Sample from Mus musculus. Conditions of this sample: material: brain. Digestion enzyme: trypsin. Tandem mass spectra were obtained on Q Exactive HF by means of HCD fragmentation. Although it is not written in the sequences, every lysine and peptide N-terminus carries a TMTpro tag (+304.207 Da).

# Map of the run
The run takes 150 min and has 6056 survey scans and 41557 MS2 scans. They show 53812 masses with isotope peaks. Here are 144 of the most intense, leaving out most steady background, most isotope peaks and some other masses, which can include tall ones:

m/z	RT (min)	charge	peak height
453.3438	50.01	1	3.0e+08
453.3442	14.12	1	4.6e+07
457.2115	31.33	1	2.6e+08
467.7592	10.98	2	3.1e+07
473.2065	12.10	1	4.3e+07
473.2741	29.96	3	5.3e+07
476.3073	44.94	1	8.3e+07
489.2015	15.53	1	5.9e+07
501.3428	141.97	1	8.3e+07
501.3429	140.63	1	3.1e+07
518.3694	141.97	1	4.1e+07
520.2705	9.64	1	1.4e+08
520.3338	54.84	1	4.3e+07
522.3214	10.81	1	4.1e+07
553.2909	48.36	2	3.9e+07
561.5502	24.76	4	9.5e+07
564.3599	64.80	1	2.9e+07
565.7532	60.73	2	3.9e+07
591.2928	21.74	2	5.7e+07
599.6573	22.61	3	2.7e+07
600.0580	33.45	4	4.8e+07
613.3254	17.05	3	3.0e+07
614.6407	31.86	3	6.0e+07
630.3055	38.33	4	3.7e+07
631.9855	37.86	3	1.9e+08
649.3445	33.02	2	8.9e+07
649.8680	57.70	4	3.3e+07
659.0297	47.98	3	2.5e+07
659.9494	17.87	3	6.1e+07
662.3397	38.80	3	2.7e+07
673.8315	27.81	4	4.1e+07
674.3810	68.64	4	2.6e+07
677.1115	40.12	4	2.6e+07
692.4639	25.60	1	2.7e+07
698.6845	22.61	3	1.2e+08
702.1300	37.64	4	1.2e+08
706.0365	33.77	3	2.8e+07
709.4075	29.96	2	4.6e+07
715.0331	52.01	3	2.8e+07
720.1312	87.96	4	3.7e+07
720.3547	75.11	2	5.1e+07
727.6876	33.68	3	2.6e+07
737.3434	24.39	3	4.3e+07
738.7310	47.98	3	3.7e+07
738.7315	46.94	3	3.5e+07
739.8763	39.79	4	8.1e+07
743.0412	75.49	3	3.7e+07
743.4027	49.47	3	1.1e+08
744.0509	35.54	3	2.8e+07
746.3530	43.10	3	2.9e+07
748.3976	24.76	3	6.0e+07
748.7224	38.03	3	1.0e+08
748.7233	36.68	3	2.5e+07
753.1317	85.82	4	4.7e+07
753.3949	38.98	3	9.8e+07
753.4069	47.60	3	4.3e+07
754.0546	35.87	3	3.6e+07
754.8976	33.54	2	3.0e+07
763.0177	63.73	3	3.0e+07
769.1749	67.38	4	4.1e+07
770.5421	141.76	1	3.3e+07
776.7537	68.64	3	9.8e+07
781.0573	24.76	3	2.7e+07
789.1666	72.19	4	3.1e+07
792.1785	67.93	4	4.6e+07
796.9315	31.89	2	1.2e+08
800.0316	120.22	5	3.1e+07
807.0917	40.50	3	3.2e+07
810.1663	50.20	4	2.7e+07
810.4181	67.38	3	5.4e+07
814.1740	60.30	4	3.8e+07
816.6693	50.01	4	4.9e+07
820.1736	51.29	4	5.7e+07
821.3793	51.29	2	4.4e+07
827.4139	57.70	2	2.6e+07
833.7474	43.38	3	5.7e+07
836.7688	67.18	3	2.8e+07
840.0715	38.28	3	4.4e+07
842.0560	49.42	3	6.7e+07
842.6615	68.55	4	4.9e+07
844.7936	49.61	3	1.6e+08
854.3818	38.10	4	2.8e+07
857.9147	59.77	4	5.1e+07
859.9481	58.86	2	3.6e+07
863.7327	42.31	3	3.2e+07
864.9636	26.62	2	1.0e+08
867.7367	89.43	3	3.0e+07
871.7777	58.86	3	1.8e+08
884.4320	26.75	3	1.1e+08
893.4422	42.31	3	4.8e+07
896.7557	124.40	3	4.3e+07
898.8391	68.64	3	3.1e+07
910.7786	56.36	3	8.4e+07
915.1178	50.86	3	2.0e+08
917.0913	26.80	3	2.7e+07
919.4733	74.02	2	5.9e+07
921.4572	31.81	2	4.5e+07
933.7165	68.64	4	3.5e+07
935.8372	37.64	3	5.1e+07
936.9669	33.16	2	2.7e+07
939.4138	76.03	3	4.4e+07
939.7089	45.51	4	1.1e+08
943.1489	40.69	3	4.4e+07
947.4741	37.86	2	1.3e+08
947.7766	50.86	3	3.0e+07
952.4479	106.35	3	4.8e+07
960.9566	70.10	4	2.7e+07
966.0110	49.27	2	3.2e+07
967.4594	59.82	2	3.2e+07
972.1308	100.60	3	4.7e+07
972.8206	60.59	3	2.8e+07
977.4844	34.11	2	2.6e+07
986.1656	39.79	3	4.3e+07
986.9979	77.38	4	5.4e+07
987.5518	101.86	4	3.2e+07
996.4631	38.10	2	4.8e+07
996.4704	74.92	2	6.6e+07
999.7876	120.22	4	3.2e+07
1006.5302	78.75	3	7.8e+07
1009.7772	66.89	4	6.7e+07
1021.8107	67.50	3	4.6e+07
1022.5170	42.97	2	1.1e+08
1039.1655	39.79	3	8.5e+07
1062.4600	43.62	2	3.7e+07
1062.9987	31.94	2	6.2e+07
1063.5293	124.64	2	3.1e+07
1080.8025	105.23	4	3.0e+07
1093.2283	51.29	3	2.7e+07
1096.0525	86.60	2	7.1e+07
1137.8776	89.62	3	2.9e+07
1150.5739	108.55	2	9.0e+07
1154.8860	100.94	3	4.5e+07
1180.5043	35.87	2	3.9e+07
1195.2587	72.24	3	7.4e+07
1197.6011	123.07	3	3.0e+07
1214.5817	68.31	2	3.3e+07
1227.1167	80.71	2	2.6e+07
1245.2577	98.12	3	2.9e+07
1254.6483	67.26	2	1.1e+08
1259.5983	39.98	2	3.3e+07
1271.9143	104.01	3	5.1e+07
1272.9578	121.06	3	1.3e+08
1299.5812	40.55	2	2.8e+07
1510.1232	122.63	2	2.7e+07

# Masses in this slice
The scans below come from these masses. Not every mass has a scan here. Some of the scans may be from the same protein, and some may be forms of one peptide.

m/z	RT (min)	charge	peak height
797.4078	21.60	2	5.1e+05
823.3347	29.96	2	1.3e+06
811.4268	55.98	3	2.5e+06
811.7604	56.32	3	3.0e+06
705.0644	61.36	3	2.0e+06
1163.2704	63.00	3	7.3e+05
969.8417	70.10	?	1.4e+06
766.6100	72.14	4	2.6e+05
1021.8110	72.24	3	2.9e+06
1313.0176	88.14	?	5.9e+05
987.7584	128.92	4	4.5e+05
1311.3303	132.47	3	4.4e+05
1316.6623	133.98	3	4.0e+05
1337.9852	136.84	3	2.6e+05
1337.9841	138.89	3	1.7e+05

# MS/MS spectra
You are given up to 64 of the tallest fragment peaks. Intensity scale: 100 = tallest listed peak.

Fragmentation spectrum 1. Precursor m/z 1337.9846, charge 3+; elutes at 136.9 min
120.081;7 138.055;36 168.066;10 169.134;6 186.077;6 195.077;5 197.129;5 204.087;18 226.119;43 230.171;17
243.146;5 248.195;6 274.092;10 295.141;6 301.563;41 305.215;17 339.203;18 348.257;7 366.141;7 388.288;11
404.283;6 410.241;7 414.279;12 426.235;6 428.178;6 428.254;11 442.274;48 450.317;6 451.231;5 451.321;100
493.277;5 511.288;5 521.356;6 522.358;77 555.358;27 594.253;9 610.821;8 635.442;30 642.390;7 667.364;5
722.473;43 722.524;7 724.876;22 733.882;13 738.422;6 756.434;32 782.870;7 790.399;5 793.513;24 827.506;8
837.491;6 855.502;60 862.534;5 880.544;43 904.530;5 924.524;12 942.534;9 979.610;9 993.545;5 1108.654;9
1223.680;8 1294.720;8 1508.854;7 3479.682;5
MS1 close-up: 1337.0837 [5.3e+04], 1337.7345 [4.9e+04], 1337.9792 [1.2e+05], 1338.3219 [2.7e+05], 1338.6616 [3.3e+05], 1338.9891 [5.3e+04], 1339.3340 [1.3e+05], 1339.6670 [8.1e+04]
Labelled peaks: y1+ +K = 451.32 | y2+ +A = 522.36 | y3+ +L = 635.44 | y4+ +S = 722.47 | y5+ +A = 793.51 | y6+ +S = 880.54 | y7+ +V = 979.61 | y8+ +E = 1108.65 | y9+ +D = 1223.68 | y10+ +A = 1294.72 | y12+ +TL = 1508.85 | b1+ +H = 442.27 | b2+ +L = 555.36 | b3+ +S = 642.39 | b4+ +N = 756.43 | b5+ +V = 855.50 | b5++ = 428.25 | b6+ +S = 942.53 | y6-H2O+ = 862.53 | b4-H2O+ = 738.42 | b5-H2O+ = 837.49 | b6-H2O+ = 924.52 | b12-H3PO4++ = 782.87 | a1+ = 414.28 | a5+ = 827.51 | int(PQ) = 226.12 | int(PQL) = 339.20 | int(PQLA) = 410.24 | int(SPQL) = 426.24 | int(DSPQ) = 428.18 | int(PQLAT) = 511.29 | intact tag = 305.22
Best hit: HLSNVSS[Phospho]TGS[Phospho]IDMVDSPQLATLADEVSASLAK 0.35 / HLSNVSST[Phospho]GS[Phospho]IDMVDSPQLATLADEVSASLAK 0.20 / HLSNVSS[Phospho]T[Phospho]GSIDMVDSPQLATLADEVSASLAK 0.20 / HLSNVSS[Phospho]TGSIDMVDS[Phospho]PQLATLADEVSASLAK 0.05
From: Microtubule-associated protein tau (Mapt, P10637), if the peptide is right

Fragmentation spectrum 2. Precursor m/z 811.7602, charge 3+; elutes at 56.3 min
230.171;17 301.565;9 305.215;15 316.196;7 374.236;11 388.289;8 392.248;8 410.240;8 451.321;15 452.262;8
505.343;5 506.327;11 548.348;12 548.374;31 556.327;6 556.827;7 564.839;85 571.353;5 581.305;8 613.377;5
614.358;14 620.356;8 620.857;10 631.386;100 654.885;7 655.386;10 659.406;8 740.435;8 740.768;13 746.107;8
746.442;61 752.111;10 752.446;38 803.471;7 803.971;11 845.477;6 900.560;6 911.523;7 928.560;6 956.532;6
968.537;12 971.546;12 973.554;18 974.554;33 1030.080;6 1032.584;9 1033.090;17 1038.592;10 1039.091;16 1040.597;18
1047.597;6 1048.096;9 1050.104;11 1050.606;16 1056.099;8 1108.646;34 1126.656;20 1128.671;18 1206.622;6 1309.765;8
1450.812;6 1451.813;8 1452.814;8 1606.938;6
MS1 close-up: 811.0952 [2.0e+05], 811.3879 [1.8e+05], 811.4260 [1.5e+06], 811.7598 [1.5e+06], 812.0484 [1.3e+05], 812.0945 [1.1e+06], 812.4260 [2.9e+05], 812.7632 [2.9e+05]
Labelled peaks: y1+ +K = 451.32 | y2+ +P = 548.37 | y7+ = 1128.67 | y7++ = 564.84 | b1+ +S = 392.25 | b2+ +R = 548.35 | y3-H2O+ = 659.41 | y7-NH3++ = 556.33 | y9-H3PO4++ = 654.89 | y12-H3PO4++ = 803.47 | b3-H3PO4+ = 631.39 | b3-H3PO4++ = 316.20 | b6-H3PO4+ = 928.56 | b8-H3PO4+ = 1206.62 | int(PPTR) = 452.26 | int(PPTRE) = 581.31 | intact tag = 305.22 | y7-NH3++ iso1 = 556.83 | y9-H3PO4++ iso1 = 655.39 | y12-H3PO4++ iso1 = 803.97
Best hit: SRT[Phospho]PSLPT[Phospho]PPTREPK via the M+1 peak 0.90
From: Microtubule-associated protein tau (Mapt, P10637)

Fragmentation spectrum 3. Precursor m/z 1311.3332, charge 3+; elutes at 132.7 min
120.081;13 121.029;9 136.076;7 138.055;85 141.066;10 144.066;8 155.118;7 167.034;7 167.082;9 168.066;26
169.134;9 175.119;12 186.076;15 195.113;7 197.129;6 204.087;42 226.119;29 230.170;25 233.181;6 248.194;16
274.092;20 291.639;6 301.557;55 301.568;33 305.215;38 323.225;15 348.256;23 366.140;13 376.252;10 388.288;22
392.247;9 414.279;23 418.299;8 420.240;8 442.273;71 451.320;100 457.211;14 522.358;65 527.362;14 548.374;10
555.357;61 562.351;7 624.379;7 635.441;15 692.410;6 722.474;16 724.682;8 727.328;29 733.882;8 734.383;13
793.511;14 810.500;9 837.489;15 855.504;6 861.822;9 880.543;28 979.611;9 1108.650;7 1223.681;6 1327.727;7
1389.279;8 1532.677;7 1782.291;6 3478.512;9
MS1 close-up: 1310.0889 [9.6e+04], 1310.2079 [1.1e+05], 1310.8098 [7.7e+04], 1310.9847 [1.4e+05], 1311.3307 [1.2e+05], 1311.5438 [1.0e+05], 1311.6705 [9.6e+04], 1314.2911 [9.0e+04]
Labelled peaks: y1+ +K = 451.32 | y2+ +A = 522.36 | y3+ +L = 635.44 | y4+ +S = 722.47 | y5+ +A = 793.51 | y6+ +S = 880.54 | y7+ +V = 979.61 | y8+ +E = 1108.65 | y9+ +D = 1223.68 | b1+ +H = 442.27 | b2+ +L = 555.36 | b5+ +SNV = 855.50 | b3-H2O+ = 624.38 | b5-H2O+ = 837.49 | a1+ = 414.28 | a2+ = 527.36 | intact tag = 305.22
Best hit: HLSNVSSTGSIDMVDS[Phospho]PQLATLADEVSASLAK 0.50 / HLSNVS[Phospho]STGSIDMVDSPQLATLADEVSASLAK 0.10 / HLSNVSS[Phospho]TGSIDMVDSPQLATLADEVSASLAK 0.10 / HLSNVSSTGSIDMVDSPQLAT[Phospho]LADEVSASLAK 0.10
From: Microtubule-associated protein tau (Mapt, P10637), if the peptide is right

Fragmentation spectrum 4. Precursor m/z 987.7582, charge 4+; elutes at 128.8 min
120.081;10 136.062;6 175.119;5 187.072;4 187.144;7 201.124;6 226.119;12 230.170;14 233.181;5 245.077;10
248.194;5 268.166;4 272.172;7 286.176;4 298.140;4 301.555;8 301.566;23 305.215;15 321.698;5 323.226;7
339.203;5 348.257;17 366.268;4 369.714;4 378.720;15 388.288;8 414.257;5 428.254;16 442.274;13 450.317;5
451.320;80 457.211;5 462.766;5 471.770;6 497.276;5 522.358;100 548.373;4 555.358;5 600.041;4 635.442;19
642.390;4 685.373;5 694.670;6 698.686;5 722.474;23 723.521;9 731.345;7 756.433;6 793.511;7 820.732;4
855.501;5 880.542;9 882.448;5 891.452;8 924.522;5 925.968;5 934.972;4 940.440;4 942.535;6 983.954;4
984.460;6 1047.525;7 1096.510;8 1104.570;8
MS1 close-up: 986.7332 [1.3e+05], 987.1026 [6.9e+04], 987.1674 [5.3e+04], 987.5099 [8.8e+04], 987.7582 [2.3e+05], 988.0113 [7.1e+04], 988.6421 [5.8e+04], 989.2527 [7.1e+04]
Labelled peaks: y1+ +K = 451.32 | y2+ +A = 522.36 | y3+ +L = 635.44 | y4+ +S = 722.47 | y5+ +A = 793.51 | y6+ +S = 880.54 | b1+ +H = 442.27 | b2+ +L = 555.36 | b3+ +S = 642.39 | b3++ = 321.70 | b4+ +N = 756.43 | b4++ = 378.72 | b5+ +V = 855.50 | b5++ = 428.25 | b6+ +S = 942.54 | b6++ = 471.77 | b4-H2O++ = 369.71 | b6-H2O+ = 924.52 | b6-H2O++ = 462.77 | b11-H2O++ = 685.37 | int(AD) = 187.07 | int(LS) = 201.12 | int(PQ) = 226.12 | int(DE) = 245.08 | int(LAT-H2O) = 268.17 | int(LAT) = 286.18 | int(PQL) = 339.20 | intact tag = 305.22
Best hit: HLSNVSSTGSIDM[Oxidation]VDS[Phospho]PQLATLADEVSASLAK 0.25 / HLSNVSS[Phospho]TGSIDM[Oxidation]VDSPQLATLADEVSASLAK 0.20 / HLSNVSST[Phospho]GSIDM[Oxidation]VDSPQLATLADEVSASLAK 0.20 / HLSNVSSTGS[Phospho]IDM[Oxidation]VDSPQLATLADEVSASLAK 0.15
From: Microtubule-associated protein tau (Mapt, P10637), if the peptide is right

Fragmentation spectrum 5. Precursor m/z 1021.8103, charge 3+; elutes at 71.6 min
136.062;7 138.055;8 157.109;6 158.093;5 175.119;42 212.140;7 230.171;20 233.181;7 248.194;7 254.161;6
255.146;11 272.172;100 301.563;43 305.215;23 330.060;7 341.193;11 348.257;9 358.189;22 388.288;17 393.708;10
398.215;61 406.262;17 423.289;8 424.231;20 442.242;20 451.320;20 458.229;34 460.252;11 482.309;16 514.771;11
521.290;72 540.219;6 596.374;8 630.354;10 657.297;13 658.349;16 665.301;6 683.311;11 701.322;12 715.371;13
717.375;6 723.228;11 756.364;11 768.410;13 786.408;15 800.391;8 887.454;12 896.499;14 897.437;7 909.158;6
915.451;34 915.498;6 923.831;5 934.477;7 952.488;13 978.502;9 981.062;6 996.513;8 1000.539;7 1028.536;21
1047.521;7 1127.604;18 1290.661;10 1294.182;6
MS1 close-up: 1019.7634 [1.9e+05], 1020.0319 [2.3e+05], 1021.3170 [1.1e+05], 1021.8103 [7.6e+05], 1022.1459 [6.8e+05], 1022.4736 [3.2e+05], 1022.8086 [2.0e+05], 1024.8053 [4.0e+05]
Labelled peaks: y1+ +R = 175.12 | y2+ +P = 272.17 | y4+ +TS[Phospho] = 540.22 | b1+ +T = 406.26 | b2+ +D = 521.29 | b3+ +H = 658.35 | b4+ +G = 715.37 | b4++ = 358.19 | b5+ +A = 786.41 | b5++ = 393.71 | b6+ +E = 915.45 | b6++ = 458.23 | b7+ +I = 1028.54 | b7++ = 514.77 | b8+ +V = 1127.60 | y1-H2O+ = 157.11 | y1-NH3+ = 158.09 | y2-H2O+ = 254.16 | y2-NH3+ = 255.15 | y3-H3PO4+ = 341.19 | y4-H3PO4+ = 442.24 | y7-H3PO4+ = 701.32 | y8-H3PO4+ = 800.39 | y10-H3PO4+ = 996.51 | b6-H2O+ = 897.44 | a3+ = 630.35 | a6+ = 887.45 | a7+ = 1000.54 | intact tag = 305.22
Best hit: TDHGAEIVY[Phospho]KS[Phospho]PVVSGDTS[Phospho]PR 0.95
From: Microtubule-associated protein tau (Mapt, P10637)

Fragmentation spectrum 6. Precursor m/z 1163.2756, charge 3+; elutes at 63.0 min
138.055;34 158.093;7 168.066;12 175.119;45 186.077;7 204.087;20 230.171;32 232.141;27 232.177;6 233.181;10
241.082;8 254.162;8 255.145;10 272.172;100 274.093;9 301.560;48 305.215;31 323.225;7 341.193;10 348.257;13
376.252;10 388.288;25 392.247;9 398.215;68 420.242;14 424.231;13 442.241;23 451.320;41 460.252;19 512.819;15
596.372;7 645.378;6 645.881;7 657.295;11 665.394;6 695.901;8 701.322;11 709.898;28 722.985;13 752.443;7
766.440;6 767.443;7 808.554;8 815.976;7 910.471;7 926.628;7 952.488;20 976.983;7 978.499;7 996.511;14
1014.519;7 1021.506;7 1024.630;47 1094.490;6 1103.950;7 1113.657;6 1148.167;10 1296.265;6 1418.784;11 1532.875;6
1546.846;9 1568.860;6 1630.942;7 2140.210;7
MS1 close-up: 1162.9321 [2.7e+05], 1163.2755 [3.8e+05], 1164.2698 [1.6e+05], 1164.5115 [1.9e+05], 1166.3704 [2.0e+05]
Labelled peaks: y1+ +R = 175.12 | y2+ +P = 272.17 | y10+ = 1094.49 | b1+ +A = 376.25 | b2+ +K = 808.55 | b4+ +TD = 1024.63 | b4++ = 512.82 | b7++ +HGA = 645.38 | b8+ +E = 1418.78 | b8++ = 709.90 | b9++ +I = 766.44 | b10+ +V = 1630.94 | b10++ = 815.98 | b12++ +YK = 1113.66 | y1-NH3+ = 158.09 | y2-H2O+ = 254.16 | y2-NH3+ = 255.15 | y3-H3PO4+ = 341.19 | y4-H3PO4+ = 442.24 | y7-H3PO4+ = 701.32 | y10-H3PO4+ = 996.51 | b13-H3PO4++ = 1148.17 | a1+ = 348.26 | intact tag = 305.22 | b7++ iso1 = 645.88
Best hit: AKTDHGAEIVYKS[Phospho]PVVSGDTS[Phospho]PR via the M+1 peak 0.80 / AKTDHGAEIVYKS[Phospho]PVVS[Phospho]GDTSPR via the M+1 peak 0.20
From: Microtubule-associated protein tau (Mapt, P10637)

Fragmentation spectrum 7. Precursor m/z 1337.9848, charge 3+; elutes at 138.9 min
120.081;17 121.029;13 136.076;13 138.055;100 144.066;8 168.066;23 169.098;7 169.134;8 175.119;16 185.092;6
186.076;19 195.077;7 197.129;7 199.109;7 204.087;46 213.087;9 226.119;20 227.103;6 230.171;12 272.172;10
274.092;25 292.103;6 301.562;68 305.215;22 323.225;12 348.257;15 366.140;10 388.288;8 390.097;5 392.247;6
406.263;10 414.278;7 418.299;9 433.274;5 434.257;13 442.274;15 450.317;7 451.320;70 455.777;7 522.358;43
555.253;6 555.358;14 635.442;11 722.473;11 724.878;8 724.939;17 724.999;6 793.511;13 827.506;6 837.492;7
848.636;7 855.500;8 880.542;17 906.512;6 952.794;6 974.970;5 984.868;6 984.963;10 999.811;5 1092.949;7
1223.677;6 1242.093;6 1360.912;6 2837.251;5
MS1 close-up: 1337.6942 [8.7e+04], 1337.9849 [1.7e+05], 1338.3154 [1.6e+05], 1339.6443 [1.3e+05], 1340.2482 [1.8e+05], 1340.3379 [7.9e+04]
Labelled peaks: y1+ +K = 451.32 | y2+ +A = 522.36 | y3+ +L = 635.44 | y4+ +S = 722.47 | y5+ +A = 793.51 | y6+ +S = 880.54 | y9+ +DEV = 1223.68 | b1+ +H = 442.27 | b2+ +L = 555.36 | b5+ +SNV = 855.50 | b5-H2O+ = 837.49 | a1+ = 414.28 | a5+ = 827.51 | intact tag = 305.22
Best hit: HLSNVS[Phospho]STGSIDMVDS[Phospho]PQLATLADEVSASLAK 0.20 / HLSNVSS[Phospho]TGSIDMVDS[Phospho]PQLATLADEVSASLAK 0.15 / HLSNVSSTGS[Phospho]IDMVDS[Phospho]PQLATLADEVSASLAK 0.10 / HLSNVSSTGSIDMVDS[Phospho]PQLAT[Phospho]LADEVSASLAK 0.10
From: Microtubule-associated protein tau (Mapt, P10637), if the peptide is right

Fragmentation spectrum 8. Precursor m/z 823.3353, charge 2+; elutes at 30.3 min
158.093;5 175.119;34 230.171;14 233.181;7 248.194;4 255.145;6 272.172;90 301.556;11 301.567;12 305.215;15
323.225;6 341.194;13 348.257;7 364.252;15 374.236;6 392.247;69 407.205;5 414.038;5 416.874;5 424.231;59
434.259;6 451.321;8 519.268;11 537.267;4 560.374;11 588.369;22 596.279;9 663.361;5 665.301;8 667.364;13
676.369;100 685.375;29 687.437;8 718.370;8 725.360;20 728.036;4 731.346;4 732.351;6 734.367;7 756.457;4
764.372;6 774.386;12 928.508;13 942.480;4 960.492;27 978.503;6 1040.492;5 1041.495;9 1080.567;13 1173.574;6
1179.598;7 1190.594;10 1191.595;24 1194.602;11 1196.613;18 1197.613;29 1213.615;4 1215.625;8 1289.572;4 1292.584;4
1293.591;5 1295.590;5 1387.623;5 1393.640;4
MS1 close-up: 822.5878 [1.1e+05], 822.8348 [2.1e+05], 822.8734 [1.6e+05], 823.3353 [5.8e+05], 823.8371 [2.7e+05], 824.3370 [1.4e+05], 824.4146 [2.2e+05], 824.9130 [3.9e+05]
Labelled peaks: y1+ +R = 175.12 | y2+ +P = 272.17 | b1+ +S = 392.25 | b3+ +PV = 588.37 | b4+ +V = 687.44 | y1-NH3+ = 158.09 | y2-NH3+ = 255.15 | y3-H3PO4+ = 341.19 | b5-H3PO4+ = 756.46 | b7-H3PO4+ = 928.51 | a1+ = 364.25 | a3+ = 560.37 | intact tag = 305.22
Best hit: SPVVS[Phospho]GDT[Phospho]S[Phospho]PR 0.95
From: Microtubule-associated protein tau (Mapt, P10637)

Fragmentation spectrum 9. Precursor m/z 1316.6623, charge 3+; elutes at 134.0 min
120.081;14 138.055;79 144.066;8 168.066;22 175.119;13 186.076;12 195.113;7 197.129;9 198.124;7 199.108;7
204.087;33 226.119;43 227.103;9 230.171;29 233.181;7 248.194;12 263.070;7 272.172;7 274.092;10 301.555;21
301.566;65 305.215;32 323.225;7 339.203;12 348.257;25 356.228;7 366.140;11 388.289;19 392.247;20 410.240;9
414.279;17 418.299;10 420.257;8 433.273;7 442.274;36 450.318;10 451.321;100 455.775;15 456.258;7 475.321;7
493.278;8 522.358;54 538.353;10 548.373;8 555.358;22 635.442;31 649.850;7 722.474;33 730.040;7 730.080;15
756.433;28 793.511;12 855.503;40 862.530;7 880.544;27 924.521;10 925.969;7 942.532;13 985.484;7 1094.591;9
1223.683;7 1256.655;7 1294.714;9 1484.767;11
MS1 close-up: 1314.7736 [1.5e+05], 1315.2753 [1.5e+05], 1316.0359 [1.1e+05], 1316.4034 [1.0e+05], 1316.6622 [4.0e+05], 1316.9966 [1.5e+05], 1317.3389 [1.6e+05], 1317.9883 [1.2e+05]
Labelled peaks: y1+ +K = 451.32 | y2+ +A = 522.36 | y3+ +L = 635.44 | y4+ +S = 722.47 | y5+ +A = 793.51 | y6+ +S = 880.54 | y9+ +DEV = 1223.68 | y10+ +A = 1294.71 | b1+ +H = 442.27 | b2+ +L = 555.36 | b4+ +SN = 756.43 | b5+ +V = 855.50 | b6+ +S = 942.53 | y6-H2O+ = 862.53 | b6-H2O+ = 924.52 | b10-H2O+ = 1256.66 | b12-H2O+ = 1484.77 | a1+ = 414.28 | int(PQL) = 339.20 | int(PQLA) = 410.24 | intact tag = 305.22
Best hit: HLSNVSSTGSIDM[Oxidation]VDS[Phospho]PQLATLADEVSASLAK 0.55 / HLSNVSSTGS[Phospho]IDM[Oxidation]VDSPQLATLADEVSASLAK 0.10 / HLSNVSS[Phospho]TGSIDM[Oxidation]VDSPQLATLADEVSASLAK 0.10 / HLSNVSST[Phospho]GSIDM[Oxidation]VDSPQLATLADEVSASLAK 0.05
From: Microtubule-associated protein tau (Mapt, P10637), if the peptide is right

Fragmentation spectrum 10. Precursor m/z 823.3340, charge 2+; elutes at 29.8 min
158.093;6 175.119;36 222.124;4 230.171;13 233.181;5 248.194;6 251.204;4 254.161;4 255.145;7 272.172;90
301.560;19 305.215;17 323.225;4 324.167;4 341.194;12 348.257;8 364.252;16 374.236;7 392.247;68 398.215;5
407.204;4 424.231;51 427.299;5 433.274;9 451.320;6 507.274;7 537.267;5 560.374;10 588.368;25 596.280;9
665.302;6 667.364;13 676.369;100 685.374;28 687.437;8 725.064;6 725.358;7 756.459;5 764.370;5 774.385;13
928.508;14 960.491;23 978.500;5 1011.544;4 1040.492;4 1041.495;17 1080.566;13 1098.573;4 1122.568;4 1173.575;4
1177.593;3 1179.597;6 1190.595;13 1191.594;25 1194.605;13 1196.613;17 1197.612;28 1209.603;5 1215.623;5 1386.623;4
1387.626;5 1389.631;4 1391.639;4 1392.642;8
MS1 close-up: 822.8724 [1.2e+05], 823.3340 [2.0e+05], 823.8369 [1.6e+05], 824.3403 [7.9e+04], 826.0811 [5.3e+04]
Same precursor as scan 8. Shared peaks include scan 8's b1+, b3+, b4+, y1+ and y2+.
Labelled peaks: y1+ +R = 175.12 | y2+ +P = 272.17 | b1+ +S = 392.25 | b3+ +PV = 588.37 | b4+ +V = 687.44 | y1-NH3+ = 158.09 | y2-H2O+ = 254.16 | y2-NH3+ = 255.15 | y3-H3PO4+ = 341.19 | b5-H3PO4+ = 756.46 | b7-H3PO4+ = 928.51 | a1+ = 364.25 | a3+ = 560.37 | intact tag = 305.22
Best hit: SPVVS[Phospho]GDT[Phospho]S[Phospho]PR 0.98
From: Microtubule-associated protein tau (Mapt, P10637)

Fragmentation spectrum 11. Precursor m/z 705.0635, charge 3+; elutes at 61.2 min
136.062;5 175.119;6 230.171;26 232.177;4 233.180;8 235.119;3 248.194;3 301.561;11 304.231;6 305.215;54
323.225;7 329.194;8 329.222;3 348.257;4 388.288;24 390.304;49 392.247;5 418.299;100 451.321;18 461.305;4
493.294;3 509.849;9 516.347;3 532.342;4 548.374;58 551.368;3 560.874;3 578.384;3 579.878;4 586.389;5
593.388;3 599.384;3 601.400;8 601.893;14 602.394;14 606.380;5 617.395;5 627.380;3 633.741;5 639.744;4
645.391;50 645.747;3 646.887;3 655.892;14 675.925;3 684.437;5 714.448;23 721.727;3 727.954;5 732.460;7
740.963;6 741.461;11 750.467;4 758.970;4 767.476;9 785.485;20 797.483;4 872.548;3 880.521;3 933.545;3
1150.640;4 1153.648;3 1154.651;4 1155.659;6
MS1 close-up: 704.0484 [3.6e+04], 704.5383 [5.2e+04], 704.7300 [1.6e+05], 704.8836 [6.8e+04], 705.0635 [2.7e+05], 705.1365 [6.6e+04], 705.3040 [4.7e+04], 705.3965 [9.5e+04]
Labelled peaks: y1+ +K = 451.32 | y2+ +P = 548.37 | b1+ +I = 418.30 | b3+ +PA = 586.39 | b4++ +K = 509.85 | y3-H3PO4+ = 617.40 | y4-H3PO4+ = 714.45 | b5-H3PO4++ = 551.37 | b6-H3PO4++ = 601.89 | a1+ = 390.30 | int(PAK) = 601.40 | intact tag = 305.22 | b6-H3PO4++ iso1 = 602.39
Best hit: IPAKT[Phospho]TPS[Phospho]PK via the M+1 peak 0.55 / IPAKTT[Phospho]PS[Phospho]PK via the M+1 peak 0.35 / IPAKT[Phospho]T[Phospho]PSPK via the M+1 peak 0.05
From: Microtubule-associated protein tau (Mapt, P10637)

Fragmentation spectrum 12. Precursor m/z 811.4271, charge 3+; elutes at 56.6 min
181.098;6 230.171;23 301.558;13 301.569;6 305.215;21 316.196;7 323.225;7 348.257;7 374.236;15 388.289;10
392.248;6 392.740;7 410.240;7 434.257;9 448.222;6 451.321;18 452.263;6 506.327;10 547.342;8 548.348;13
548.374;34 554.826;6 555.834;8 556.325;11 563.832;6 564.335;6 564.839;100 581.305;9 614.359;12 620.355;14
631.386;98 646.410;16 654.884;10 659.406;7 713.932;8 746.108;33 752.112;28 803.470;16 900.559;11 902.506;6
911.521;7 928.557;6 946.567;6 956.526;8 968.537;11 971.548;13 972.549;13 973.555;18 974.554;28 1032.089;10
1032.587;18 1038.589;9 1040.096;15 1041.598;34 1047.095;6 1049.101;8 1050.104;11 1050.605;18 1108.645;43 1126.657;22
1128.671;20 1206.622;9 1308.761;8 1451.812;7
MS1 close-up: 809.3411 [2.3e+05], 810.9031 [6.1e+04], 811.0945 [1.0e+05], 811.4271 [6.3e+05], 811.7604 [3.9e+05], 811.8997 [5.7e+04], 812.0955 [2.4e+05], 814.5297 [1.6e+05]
Labelled peaks: y1+ +K = 451.32 | y2+ +P = 548.37 | y7+ = 1128.67 | y7++ = 564.84 | b1+ +S = 392.25 | b2+ +R = 548.35 | y3-H2O+ = 659.41 | y7-H2O++ = 555.83 | y7-NH3++ = 556.33 | y9-H3PO4+ = 1308.76 | y9-H3PO4++ = 654.88 | y12-H3PO4++ = 803.47 | b3-H3PO4+ = 631.39 | b3-H3PO4++ = 316.20 | b5-H2O++ = 448.22 | b6-H3PO4+ = 928.56 | b8-H3PO4+ = 1206.62 | int(PPTR) = 452.26 | int(PPTRE) = 581.31 | intact tag = 305.22
Best hit: SRT[Phospho]PSLPT[Phospho]PPTREPK 0.85 / SRT[Phospho]PSLPTPPT[Phospho]REPK 0.10
From: Microtubule-associated protein tau (Mapt, P10637)

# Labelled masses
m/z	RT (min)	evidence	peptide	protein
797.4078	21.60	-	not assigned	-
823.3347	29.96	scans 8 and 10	SPVVS[Phospho]GDT[Phospho]S[Phospho]PR	Mapt
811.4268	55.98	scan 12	SRT[Phospho]PSLPT[Phospho]PPTREPK (site uncertain)	Mapt
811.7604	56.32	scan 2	SRT[Phospho]PSLPT[Phospho]PPTREPK via the M+1 peak	Mapt
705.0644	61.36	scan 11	IPAKT[Phospho]TPS[Phospho]PK via the M+1 peak (site uncertain)	Mapt
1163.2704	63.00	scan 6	AKTDHGAEIVYKS[Phospho]PVVSGDTS[Phospho]PR via the M+1 peak (site uncertain)	Mapt
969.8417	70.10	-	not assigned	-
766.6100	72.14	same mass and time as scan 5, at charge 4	TDHGAEIVY[Phospho]KS[Phospho]PVVSGDTS[Phospho]PR	Mapt
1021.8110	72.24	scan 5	TDHGAEIVY[Phospho]KS[Phospho]PVVSGDTS[Phospho]PR	Mapt
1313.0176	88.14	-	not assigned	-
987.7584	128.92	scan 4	HLSNVSSTGSIDM[Oxidation]VDS[Phospho]PQLATLADEVSASLAK (only a guess)	Mapt, if the peptide is right
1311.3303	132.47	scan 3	HLSNVSSTGSIDMVDS[Phospho]PQLATLADEVSASLAK (uncertain)	Mapt, if the peptide is right
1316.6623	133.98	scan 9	HLSNVSSTGSIDM[Oxidation]VDS[Phospho]PQLATLADEVSASLAK (uncertain)	Mapt, if the peptide is right
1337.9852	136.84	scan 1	HLSNVSS[Phospho]TGS[Phospho]IDMVDSPQLATLADEVSASLAK (only a guess)	Mapt, if the peptide is right
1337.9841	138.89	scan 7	HLSNVS[Phospho]STGSIDMVDS[Phospho]PQLATLADEVSASLAK (only a guess)	Mapt, if the peptide is right

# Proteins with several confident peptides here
- Scans 2, 5, 6, 8, 10, 11 and 12: 5 peptides of Microtubule-associated protein tau (Mapt, P10637). These scans cover residues 463-472, 502-516 and 676-698 of its 733 residues. Scans 1, 3, 4, 7 and 9 may belong here too.